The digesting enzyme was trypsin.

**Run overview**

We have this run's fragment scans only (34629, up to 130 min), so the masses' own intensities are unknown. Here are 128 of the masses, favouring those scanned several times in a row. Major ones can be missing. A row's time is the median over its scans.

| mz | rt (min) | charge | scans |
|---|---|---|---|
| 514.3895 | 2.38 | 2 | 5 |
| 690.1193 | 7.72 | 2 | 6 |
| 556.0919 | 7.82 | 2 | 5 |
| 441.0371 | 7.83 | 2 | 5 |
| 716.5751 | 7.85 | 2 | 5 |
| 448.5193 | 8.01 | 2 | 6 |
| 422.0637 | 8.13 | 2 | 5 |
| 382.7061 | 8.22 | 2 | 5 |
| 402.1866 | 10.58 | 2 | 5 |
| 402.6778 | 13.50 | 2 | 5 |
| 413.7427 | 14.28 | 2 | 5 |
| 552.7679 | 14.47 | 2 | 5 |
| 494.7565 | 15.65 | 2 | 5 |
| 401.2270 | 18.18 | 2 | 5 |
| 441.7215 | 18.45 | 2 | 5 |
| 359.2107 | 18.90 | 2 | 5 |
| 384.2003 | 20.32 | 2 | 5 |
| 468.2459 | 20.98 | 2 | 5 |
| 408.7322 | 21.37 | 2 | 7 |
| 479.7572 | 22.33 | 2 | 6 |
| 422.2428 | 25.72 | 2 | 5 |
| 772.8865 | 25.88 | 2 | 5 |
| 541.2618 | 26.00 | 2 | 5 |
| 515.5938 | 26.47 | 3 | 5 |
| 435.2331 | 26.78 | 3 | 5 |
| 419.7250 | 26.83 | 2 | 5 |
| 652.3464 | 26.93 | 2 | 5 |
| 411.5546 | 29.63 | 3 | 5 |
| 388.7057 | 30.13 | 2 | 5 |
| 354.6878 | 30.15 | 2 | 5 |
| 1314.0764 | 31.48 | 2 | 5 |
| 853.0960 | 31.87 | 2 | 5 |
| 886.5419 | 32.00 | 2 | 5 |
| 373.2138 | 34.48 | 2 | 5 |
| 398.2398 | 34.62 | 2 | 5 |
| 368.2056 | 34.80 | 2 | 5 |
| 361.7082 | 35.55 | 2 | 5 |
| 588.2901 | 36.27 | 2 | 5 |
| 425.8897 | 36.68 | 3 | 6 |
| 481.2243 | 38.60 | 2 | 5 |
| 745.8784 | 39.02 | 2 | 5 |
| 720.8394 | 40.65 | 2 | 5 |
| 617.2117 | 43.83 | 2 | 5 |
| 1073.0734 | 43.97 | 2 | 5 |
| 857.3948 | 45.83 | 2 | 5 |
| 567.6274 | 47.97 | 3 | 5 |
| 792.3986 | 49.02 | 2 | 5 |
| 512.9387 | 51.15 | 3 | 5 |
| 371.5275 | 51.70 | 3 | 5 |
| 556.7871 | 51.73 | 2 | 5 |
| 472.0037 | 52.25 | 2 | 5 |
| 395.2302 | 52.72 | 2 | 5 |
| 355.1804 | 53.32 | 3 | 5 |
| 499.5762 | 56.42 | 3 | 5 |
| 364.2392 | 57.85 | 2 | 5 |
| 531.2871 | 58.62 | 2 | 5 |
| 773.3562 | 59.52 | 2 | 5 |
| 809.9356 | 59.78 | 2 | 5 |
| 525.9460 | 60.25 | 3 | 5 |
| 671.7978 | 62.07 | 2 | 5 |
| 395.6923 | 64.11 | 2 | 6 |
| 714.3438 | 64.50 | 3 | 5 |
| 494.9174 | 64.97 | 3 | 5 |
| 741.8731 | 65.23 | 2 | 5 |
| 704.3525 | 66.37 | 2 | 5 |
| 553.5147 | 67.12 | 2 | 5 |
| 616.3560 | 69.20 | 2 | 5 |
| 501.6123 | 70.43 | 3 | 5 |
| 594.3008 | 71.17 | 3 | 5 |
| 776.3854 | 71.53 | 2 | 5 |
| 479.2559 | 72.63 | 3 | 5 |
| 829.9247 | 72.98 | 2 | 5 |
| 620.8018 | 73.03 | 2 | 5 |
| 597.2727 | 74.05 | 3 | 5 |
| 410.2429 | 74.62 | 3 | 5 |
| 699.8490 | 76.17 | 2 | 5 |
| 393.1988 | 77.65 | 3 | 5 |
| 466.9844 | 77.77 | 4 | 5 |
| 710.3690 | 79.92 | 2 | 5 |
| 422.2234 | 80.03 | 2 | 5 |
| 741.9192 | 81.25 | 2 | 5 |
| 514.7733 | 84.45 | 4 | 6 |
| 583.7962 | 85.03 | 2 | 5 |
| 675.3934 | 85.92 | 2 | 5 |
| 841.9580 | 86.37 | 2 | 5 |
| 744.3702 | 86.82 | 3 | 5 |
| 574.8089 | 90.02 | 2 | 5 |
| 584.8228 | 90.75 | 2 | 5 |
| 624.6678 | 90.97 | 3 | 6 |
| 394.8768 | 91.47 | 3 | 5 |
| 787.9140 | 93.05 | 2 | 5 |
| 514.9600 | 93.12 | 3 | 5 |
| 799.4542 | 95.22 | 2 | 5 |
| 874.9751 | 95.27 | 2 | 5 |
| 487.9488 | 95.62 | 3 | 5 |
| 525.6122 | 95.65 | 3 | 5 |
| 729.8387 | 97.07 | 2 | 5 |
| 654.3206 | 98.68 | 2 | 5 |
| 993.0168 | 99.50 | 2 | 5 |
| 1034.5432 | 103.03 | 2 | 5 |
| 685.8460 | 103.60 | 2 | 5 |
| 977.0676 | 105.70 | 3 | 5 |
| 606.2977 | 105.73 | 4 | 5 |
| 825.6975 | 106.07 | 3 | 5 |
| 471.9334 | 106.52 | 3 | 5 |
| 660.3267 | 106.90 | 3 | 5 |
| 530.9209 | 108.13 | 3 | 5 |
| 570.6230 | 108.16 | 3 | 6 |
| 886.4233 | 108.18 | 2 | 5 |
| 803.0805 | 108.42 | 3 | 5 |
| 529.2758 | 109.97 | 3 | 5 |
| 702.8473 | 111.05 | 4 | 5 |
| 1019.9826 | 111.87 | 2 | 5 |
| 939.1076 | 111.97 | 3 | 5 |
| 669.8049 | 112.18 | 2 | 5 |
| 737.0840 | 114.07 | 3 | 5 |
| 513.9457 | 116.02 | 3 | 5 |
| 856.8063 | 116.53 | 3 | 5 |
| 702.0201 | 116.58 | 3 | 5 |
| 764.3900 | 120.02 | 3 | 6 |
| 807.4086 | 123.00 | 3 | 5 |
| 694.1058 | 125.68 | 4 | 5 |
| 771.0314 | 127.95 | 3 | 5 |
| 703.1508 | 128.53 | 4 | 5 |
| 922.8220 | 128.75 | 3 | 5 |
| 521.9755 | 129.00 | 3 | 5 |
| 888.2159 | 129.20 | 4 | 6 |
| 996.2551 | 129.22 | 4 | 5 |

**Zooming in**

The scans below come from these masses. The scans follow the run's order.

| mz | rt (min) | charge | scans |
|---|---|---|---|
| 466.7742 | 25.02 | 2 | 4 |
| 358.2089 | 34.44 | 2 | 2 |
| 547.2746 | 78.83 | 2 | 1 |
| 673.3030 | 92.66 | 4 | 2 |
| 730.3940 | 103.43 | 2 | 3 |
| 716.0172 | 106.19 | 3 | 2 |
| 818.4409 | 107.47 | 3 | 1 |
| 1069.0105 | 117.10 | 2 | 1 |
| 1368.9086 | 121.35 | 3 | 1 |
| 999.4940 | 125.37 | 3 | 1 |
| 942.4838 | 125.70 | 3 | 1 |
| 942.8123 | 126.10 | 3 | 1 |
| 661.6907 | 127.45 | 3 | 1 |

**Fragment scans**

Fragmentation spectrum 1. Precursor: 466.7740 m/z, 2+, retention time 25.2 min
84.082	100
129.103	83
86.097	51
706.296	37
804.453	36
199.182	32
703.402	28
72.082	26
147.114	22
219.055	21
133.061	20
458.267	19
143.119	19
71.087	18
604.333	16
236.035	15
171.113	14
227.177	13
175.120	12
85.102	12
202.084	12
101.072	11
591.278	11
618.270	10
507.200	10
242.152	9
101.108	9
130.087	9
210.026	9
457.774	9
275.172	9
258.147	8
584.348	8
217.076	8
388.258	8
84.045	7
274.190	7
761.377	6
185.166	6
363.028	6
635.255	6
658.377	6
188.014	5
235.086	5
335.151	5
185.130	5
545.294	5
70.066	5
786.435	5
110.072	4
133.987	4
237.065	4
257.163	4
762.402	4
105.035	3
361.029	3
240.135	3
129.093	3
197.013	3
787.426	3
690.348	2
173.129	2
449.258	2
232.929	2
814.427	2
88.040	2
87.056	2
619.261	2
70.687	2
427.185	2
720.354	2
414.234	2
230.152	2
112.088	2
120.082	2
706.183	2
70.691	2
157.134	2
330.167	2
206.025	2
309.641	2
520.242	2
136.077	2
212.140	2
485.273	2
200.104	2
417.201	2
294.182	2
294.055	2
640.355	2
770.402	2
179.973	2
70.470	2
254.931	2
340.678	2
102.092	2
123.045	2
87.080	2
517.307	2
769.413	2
Ranking:
1. KTVSELQK - 0.99
Annotation:
147.11 y1
275.17 y2
388.26 y3
517.31 y4
604.33 y5
703.40 y6
804.45 y7
230.15 b2
545.29 b5
658.38 b6
786.44 b7
129.10 y1-H2O
130.09 y1-NH3
257.16 y2-H2O
258.15 y2-NH3
787.43 y7-NH3
212.14 b2-H2O
769.41 b7-NH3
101.11 a1
457.77 precursor-H2O^2
458.27 precursor-NH3^2
330.17 internal-SEL
417.20 internal-TVSE
72.08 imm(V)
84.05 imm(E-H2O)
84.08 imm(K-NH3)
86.10 imm(L/I)
101.07 imm(Q)

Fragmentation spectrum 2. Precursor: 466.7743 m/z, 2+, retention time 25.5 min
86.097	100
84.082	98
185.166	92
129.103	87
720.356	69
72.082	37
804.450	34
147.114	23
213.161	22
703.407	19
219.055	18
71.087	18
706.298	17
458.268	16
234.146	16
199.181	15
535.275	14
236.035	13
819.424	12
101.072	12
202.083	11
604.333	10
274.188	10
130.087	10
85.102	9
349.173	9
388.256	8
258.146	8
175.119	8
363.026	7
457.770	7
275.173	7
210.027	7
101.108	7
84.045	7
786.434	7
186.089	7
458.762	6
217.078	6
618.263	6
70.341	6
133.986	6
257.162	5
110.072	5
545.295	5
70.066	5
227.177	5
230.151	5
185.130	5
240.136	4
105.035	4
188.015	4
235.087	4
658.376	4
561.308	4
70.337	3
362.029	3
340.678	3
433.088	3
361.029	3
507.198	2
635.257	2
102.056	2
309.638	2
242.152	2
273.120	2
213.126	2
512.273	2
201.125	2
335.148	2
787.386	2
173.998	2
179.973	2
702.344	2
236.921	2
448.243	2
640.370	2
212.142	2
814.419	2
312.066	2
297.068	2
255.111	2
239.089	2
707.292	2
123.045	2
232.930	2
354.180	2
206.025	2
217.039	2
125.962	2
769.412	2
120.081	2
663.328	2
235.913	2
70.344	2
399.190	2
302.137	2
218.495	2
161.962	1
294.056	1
The same precursor as scan 1 and at about the same time. The peaks in common include scan 1's b6, b7, y1, y2, y3, y5, y6 and y7.
Ranking:
1. KTVSELQK - 0.99
Annotation:
147.11 y1
275.17 y2
388.26 y3
604.33 y5
703.41 y6
804.45 y7
230.15 b2
545.30 b5
658.38 b6
786.43 b7
129.10 y1-H2O
130.09 y1-NH3
257.16 y2-H2O
258.15 y2-NH3
212.14 b2-H2O
213.13 b2-NH3
640.37 b6-H2O
769.41 b7-NH3
101.11 a1
457.77 precursor-H2O^2
458.27 precursor-NH3^2
72.08 imm(V)
84.05 imm(E-H2O)
84.08 imm(K-NH3)
86.10 imm(L/I)
101.07 imm(Q)
102.06 imm(E)
Apparently also in the isolation window: LVGQSVDSK/2 at m/z 466.76, with b2 213.16, y2 234.15, y3 349.17, y4 448.24, y5 535.28, y7 720.36, y8 819.42

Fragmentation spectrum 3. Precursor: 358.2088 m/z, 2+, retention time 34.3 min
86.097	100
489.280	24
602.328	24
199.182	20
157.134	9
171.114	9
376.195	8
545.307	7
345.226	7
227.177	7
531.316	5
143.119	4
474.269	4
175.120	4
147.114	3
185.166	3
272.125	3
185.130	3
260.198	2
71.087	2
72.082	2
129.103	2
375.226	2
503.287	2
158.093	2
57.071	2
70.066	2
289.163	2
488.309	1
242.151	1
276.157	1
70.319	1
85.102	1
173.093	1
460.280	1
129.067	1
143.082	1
Ranking:
1. LGAEGIR - 0.99
Annotation:
175.12 y1
345.23 y3
474.27 y4
545.31 y5
602.33 y6
171.11 b2
242.15 b3
158.09 y1-NH3
143.12 a2
129.07 internal-GA
86.10 imm(L/I)

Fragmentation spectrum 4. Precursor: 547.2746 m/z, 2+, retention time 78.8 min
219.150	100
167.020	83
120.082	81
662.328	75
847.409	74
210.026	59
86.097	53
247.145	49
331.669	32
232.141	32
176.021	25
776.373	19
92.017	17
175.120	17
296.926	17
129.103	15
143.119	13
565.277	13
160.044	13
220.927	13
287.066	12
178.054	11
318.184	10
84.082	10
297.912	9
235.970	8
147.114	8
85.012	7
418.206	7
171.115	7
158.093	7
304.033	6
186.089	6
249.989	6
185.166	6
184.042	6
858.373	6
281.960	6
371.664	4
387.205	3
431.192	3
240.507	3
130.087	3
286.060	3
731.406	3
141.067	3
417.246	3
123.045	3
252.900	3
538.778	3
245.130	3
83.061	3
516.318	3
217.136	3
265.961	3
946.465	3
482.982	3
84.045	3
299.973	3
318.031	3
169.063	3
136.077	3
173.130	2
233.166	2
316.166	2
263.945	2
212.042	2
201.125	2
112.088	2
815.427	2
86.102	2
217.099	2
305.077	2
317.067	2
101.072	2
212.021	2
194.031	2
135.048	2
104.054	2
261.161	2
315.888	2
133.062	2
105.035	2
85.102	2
Ranking:
1. FVANPFADGR - 0.99
Annotation:
175.12 y1
232.14 y2
418.21 y4
565.28 y5
662.33 y6
331.67 y6^2
776.37 y7
847.41 y8
247.15 b2
318.18 b3
158.09 y1-NH3
219.15 a2
143.12 internal-VA-CO
171.12 internal-VA
186.09 internal-AN
217.14 internal-PF-CO
245.13 internal-PF
316.17 internal-PFA
431.19 internal-PFAD
112.09 imm(R-NH3)
120.08 imm(F)

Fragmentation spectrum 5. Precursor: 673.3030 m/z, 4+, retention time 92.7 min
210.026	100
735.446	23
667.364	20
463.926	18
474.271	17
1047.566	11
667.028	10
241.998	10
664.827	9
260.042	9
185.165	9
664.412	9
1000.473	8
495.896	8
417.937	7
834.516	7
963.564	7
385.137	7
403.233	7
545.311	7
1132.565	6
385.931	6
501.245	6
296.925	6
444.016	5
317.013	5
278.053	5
Ranking: unknown

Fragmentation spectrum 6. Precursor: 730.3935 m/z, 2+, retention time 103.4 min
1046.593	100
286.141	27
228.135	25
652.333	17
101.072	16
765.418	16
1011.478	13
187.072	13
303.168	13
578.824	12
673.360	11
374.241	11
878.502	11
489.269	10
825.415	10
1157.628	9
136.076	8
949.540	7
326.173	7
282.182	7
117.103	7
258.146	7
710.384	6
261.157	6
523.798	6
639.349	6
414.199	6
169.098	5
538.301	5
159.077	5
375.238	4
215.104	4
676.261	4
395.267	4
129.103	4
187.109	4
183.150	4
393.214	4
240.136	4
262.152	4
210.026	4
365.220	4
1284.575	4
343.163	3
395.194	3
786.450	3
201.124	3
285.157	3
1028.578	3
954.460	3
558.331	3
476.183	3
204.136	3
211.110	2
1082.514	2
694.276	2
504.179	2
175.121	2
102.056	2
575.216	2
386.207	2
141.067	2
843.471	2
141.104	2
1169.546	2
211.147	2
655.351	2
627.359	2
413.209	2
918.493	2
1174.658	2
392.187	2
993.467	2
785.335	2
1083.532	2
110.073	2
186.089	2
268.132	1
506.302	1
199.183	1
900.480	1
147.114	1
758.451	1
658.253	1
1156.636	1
Ranking:
1. ADVQPALLYDLGGK - 0.85
2. ADVQPAILYDLGGK - 0.15
Annotation, assuming the first:
147.11 y1
204.14 y2
261.16 y3
374.24 y4
489.27 y5
652.33 y6
765.42 y7
878.50 y8
949.54 y9
1046.59 y10
523.80 y10^2
1174.66 y11
187.07 b2
286.14 b3
414.20 b4
129.10 y1-H2O
187.11 y2-NH3
1028.58 y10-H2O
1156.64 y11-H2O
1157.63 y11-NH3
578.82 y11-H2O^2
268.13 b3-H2O
159.08 a2
258.15 a3
386.21 a4
141.10 internal-PA-CO
169.10 internal-PA
215.10 internal-DV
228.14 internal-VQ
282.18 internal-PAL
343.16 internal-DVQ
395.27 internal-PALL
558.33 internal-PALLY
673.36 internal-PALLYD
101.07 imm(Q)
136.08 imm(Y)

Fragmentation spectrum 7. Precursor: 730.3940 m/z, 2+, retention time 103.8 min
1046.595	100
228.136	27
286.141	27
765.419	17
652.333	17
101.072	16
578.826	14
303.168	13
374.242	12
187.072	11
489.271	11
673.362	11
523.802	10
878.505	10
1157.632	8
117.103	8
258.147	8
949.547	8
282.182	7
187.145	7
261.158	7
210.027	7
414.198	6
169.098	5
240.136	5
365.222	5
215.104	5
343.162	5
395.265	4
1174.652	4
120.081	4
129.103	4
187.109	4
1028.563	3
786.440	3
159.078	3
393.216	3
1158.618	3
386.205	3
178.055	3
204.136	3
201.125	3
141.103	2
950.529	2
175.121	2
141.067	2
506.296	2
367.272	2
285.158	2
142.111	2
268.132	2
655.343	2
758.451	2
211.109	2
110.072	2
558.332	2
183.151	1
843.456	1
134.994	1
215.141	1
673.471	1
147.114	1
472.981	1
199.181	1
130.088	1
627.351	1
Same precursor as scan 6 and at about the same time. Recurring here: that scan's y5, y6, y7, y8, y9, y10, y10^2 and y11.
Ranking:
1. ADVQPALLYDLGGK - 0.85
2. ADVQPAILYDLGGK - 0.15
Annotation, assuming the first:
147.11 y1
204.14 y2
261.16 y3
374.24 y4
489.27 y5
652.33 y6
765.42 y7
878.51 y8
949.55 y9
1046.60 y10
523.80 y10^2
1174.65 y11
187.07 b2
286.14 b3
414.20 b4
129.10 y1-H2O
130.09 y1-NH3
187.11 y2-NH3
1157.63 y11-NH3
578.83 y11-H2O^2
268.13 b3-H2O
159.08 a2
258.15 a3
386.21 a4
141.10 internal-PA-CO
169.10 internal-PA
215.10 internal-DV
228.14 internal-VQ
282.18 internal-PAL
343.16 internal-DVQ
395.27 internal-PALL
558.33 internal-PALLY
673.36 internal-PALLYD
101.07 imm(Q)

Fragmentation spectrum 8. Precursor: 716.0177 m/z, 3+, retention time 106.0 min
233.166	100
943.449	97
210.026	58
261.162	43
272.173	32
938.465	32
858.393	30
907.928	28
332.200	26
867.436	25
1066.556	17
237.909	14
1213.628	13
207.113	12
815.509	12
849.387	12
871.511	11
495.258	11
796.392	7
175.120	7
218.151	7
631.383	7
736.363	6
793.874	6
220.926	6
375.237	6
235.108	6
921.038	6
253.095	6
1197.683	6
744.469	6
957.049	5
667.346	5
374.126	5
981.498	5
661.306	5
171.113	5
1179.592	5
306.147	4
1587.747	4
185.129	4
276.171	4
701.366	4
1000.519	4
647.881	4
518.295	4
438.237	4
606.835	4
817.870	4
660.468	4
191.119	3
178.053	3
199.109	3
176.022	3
Ranking:
1. FLAVEDEEFKAAETAGGYAK - 0.70
2. FIAVEDEEFKAAETAGGYAK - 0.30
Annotation, assuming the first:
218.15 y2
438.24 y4
495.26 y5
667.35 y7
796.39 y8
938.47 y10
1066.56 y11
1213.63 y12
736.36 y14^2
793.87 y15^2
858.39 y16^2
907.93 y17^2
943.45 y18^2
261.16 b2
332.20 b3
849.39 y16-H2O^2
233.17 a2
171.11 internal-AV
185.13 internal-LA
207.11 internal-YA-CO
235.11 internal-YA
276.17 internal-FK

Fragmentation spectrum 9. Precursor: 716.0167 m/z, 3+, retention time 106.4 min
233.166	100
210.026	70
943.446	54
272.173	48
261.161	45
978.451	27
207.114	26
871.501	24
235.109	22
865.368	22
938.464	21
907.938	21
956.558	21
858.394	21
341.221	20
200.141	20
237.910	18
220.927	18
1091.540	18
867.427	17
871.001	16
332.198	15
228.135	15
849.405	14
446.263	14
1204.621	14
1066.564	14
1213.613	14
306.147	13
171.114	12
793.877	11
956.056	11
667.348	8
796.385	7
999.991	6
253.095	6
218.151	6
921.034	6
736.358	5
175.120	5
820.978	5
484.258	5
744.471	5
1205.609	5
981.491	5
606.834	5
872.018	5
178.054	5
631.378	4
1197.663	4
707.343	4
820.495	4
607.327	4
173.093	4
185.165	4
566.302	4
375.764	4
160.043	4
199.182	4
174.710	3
Ranking:
1. FLAVEDEEFKAAETAGGYAK - 0.70
2. FIAVEDEEFKAAETAGGYAK - 0.30
Annotation, assuming the first:
218.15 y2
566.30 y6
667.35 y7
796.39 y8
867.43 y9
938.46 y10
1066.56 y11
1213.61 y12
607.33 y12^2
736.36 y14^2
793.88 y15^2
858.39 y16^2
907.94 y17^2
943.45 y18^2
999.99 y19^2
261.16 b2
332.20 b3
200.14 y2-H2O
849.41 y9-H2O
233.17 a2
171.11 internal-AV
173.09 internal-TA
207.11 internal-YA-CO
235.11 internal-YA

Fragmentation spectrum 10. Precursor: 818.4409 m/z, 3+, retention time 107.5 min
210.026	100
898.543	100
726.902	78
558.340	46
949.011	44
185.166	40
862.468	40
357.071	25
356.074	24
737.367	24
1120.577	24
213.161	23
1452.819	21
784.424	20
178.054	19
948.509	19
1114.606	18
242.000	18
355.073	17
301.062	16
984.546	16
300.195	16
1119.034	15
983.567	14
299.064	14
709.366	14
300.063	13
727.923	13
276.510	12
Ranking:
1. IVSWATAGVDPQIMGTGPIPASRK picked at isotope +1 - 0.90
Annotation:
558.34 y5
983.57 y10
1114.61 y11
1452.82 y14
726.90 y14^2
784.42 y15^2
862.47 y17^2
948.51 y19^2
1120.58 y22^2
213.16 b2
300.20 b3
185.17 a2
949.01 y19^2 isotope

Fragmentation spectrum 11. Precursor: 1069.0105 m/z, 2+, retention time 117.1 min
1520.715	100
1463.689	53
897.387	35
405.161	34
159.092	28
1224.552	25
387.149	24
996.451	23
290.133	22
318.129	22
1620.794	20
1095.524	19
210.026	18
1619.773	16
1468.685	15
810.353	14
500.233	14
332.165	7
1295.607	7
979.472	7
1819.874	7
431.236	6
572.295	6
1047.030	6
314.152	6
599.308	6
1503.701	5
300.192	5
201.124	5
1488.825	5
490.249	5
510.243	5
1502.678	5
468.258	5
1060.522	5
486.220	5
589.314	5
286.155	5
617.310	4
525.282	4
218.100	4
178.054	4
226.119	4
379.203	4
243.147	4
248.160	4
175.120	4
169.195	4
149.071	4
Ranking:
1. WMSLVGPAAEVVSGNEMMTK - 0.99
Annotation:
248.16 y2
379.20 y3
510.24 y4
810.35 y7
897.39 y8
996.45 y9
1095.52 y10
1224.55 y11
1295.61 y12
1463.69 y14
1520.72 y15
1619.77 y16
1819.87 y18
318.13 b2
405.16 b3
617.31 b5
1503.70 y15-NH3
387.15 b3-H2O
500.23 b4-H2O
599.31 b5-H2O
290.13 a2
201.12 internal-SL
226.12 internal-GPA
300.19 internal-SLV
314.15 internal-MSL-H2O
332.17 internal-MSL
431.24 internal-MSLV
159.09 imm(W)

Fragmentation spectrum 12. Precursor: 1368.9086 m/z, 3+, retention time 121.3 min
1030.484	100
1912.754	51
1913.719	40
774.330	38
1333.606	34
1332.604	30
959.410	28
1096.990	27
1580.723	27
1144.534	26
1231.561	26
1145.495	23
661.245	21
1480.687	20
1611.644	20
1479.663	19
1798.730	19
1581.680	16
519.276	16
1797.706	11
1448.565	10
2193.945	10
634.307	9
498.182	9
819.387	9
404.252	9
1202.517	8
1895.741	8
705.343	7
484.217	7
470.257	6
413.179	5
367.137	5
Ranking:
1. NHDMYIGQWGMDYWDPNSNAETFTSNPNNADDGTVK - 0.99
Annotation:
404.25 y4
519.28 y5
634.31 y6
705.34 y7
819.39 y8
1030.48 y10
1144.53 y11
1231.56 y12
1332.60 y13
1479.66 y14
1580.72 y15
1096.99 y21^2
367.14 b3
498.18 b4
661.25 b5
774.33 b6
959.41 b8
1145.50 b9
1202.52 b10
1448.57 b12
1611.64 b13
1797.71 b14
1912.75 b15
1895.74 b15-NH3
413.18 internal-PNSN
484.22 internal-PNSNA
1333.61 y13 isotope

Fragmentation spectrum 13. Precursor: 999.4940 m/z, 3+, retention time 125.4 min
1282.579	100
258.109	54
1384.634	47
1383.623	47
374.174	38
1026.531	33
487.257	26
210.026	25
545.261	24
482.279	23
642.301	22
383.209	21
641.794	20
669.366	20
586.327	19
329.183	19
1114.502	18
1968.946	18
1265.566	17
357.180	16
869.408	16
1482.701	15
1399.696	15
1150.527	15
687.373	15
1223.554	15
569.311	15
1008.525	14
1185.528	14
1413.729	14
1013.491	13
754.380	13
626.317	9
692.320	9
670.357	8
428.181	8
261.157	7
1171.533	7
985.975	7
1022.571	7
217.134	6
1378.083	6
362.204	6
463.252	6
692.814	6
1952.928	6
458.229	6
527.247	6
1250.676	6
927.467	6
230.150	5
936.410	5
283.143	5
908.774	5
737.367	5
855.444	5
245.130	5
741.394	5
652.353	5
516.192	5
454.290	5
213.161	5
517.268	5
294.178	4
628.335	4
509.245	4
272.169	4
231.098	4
Ranking:
1. GEAVTSPVWVPFELVTPANMDQYTTKN picked at isotope +2 - 0.99
Annotation:
261.16 y2
362.20 y3
463.25 y4
626.32 y5
754.38 y6
869.41 y7
1114.50 y9
1185.53 y10
1282.58 y11
641.79 y11^2
1383.62 y12
692.32 y12^2
1482.70 y13
1968.95 y17
258.11 b3
357.18 b4
458.23 b5
545.26 b6
927.47 b9
1026.53 b10
1399.70 b13
1265.57 y11-NH3
527.25 b6-H2O
1008.53 b10-H2O
329.18 a4
517.27 a6
213.16 internal-LV
217.13 internal-PF-CO
230.15 internal-TK
245.13 internal-PF
283.14 internal-PAN
374.17 internal-PFE
383.21 internal-PVW
482.28 internal-PVWV
487.26 internal-PFEL
586.33 internal-PFELV
687.37 internal-PFELVT
642.30 y11^2 isotope
1384.63 y12 isotope

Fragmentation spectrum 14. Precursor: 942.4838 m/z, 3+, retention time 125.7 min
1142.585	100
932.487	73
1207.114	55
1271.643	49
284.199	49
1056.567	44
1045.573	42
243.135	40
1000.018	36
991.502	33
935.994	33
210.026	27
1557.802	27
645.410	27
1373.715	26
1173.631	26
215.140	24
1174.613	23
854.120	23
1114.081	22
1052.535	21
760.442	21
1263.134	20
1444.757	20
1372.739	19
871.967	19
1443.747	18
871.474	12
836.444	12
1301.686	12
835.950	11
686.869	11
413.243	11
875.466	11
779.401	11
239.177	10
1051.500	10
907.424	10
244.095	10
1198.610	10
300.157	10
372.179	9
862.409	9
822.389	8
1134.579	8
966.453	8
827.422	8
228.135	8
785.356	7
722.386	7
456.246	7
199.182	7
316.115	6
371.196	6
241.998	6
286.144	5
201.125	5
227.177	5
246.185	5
Ranking:
1. GLLEEGDIQEALNAAQQIGDDTLQKR - 0.99
Annotation:
645.41 y5
760.44 y6
875.47 y7
932.49 y8
1045.57 y9
1173.63 y10
1301.69 y11
1372.74 y12
686.87 y12^2
722.39 y13^2
1557.80 y14
779.40 y14^2
835.95 y15^2
871.47 y16^2
935.99 y17^2
1000.02 y18^2
1056.57 y19^2
1114.08 y20^2
1142.59 y21^2
1207.11 y22^2
1271.64 y23^2
284.20 b3
413.24 b4
827.42 b8
991.50 y18-NH3^2
1198.61 y22-NH3^2
1263.13 y23-NH3^2
199.18 internal-LL-CO
215.14 internal-TL
227.18 internal-LL
228.14 internal-LN
243.14 internal-LE
286.14 internal-GDI
316.12 internal-EEG
371.20 internal-IQE
372.18 internal-LEE
836.44 y15^2 isotope

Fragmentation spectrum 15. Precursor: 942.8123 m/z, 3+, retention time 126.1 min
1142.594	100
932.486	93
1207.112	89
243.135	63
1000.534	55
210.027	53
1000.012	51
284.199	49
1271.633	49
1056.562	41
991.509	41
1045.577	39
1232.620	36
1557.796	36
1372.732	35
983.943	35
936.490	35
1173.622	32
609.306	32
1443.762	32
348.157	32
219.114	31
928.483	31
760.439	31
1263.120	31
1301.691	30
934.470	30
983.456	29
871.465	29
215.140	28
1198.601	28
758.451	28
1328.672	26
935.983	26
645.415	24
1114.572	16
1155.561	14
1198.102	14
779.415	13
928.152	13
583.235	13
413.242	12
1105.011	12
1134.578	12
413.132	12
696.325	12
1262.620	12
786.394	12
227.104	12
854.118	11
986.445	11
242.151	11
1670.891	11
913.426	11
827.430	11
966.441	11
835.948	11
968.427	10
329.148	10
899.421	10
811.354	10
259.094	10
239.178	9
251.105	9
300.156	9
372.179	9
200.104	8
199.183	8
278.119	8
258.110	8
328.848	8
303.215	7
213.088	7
Ranking:
1. GLLEEGDIQEALNAAQQIGDDTLQKR picked at isotope +1 - 0.99
Annotation:
303.22 y2
645.42 y5
760.44 y6
932.49 y8
1045.58 y9
1173.62 y10
1301.69 y11
1372.73 y12
1443.76 y13
1557.80 y14
779.42 y14^2
1670.89 y15
835.95 y15^2
871.47 y16^2
935.98 y17^2
1000.01 y18^2
1056.56 y19^2
1142.59 y21^2
1207.11 y22^2
1271.63 y23^2
284.20 b3
413.24 b4
827.43 b8
1155.56 b11
991.51 y18-NH3^2
1198.10 y22-H2O^2
1198.60 y22-NH3^2
1262.62 y23-H2O^2
1263.12 y23-NH3^2
696.33 b7-H2O
936.49 precursor-H2O^3
200.10 internal-AQ
215.14 internal-TL
242.15 internal-IQ
243.14 internal-LE
258.11 internal-QE
259.09 internal-EE
329.15 internal-QEA
372.18 internal-LEE

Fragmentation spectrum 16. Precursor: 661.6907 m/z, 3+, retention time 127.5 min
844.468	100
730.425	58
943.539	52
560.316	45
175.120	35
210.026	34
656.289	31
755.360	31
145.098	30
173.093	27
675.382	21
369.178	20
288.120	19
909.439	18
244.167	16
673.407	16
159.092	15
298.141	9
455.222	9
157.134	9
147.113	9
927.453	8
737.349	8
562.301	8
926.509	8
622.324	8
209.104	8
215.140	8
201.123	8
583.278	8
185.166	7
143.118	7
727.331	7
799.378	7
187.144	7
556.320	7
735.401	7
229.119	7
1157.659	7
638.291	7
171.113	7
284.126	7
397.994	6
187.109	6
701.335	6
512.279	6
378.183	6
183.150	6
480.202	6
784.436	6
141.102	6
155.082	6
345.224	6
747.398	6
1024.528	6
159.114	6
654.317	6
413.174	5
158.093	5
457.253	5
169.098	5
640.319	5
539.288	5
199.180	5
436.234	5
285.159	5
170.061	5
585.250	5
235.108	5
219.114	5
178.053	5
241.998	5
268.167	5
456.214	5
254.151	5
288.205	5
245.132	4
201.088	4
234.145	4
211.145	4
Ranking:
1. TADPAEAVATLVNGLSQGIR - 0.99
Annotation:
175.12 y1
288.21 y2
345.22 y3
560.32 y5
673.41 y6
730.43 y7
844.47 y8
943.54 y9
1157.66 y11
173.09 b2
288.12 b3
456.21 b5
585.25 b6
656.29 b7
755.36 b8
927.45 b10
158.09 y1-NH3
926.51 y9-NH3
155.08 b2-H2O
638.29 b7-H2O
737.35 b8-H2O
909.44 b10-H2O
145.10 a2
141.10 internal-PA-CO
143.12 internal-AV-CO
169.10 internal-PA
171.11 internal-AV
187.14 internal-TL-CO
201.09 internal-AE
201.12 internal-LS
215.14 internal-TL
284.13 internal-ADP
285.16 internal-NGL
298.14 internal-PAE
369.18 internal-PAEA
539.29 internal-PAEAVA

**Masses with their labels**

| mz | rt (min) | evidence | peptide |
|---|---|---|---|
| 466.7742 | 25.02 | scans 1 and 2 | KTVSELQK |
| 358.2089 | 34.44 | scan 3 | LGAEGIR |
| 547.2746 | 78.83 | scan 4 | FVANPFADGR |
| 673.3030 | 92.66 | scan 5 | not assigned |
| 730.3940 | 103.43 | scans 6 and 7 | ADVQPALLYDLGGK |
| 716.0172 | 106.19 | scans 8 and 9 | FLAVEDEEFKAAETAGGYAK (I or L uncertain) |
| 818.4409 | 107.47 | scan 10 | IVSWATAGVDPQIMGTGPIPASRK picked at isotope +1 |
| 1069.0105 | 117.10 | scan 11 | WMSLVGPAAEVVSGNEMMTK |
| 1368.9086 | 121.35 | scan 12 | NHDMYIGQWGMDYWDPNSNAETFTSNPNNADDGTVK |
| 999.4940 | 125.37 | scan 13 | GEAVTSPVWVPFELVTPANMDQYTTKN picked at isotope +2 |
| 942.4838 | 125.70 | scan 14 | GLLEEGDIQEALNAAQQIGDDTLQKR |
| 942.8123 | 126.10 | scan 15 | GLLEEGDIQEALNAAQQIGDDTLQKR picked at isotope +1 |
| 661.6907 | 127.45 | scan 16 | TADPAEAVATLVNGLSQGIR |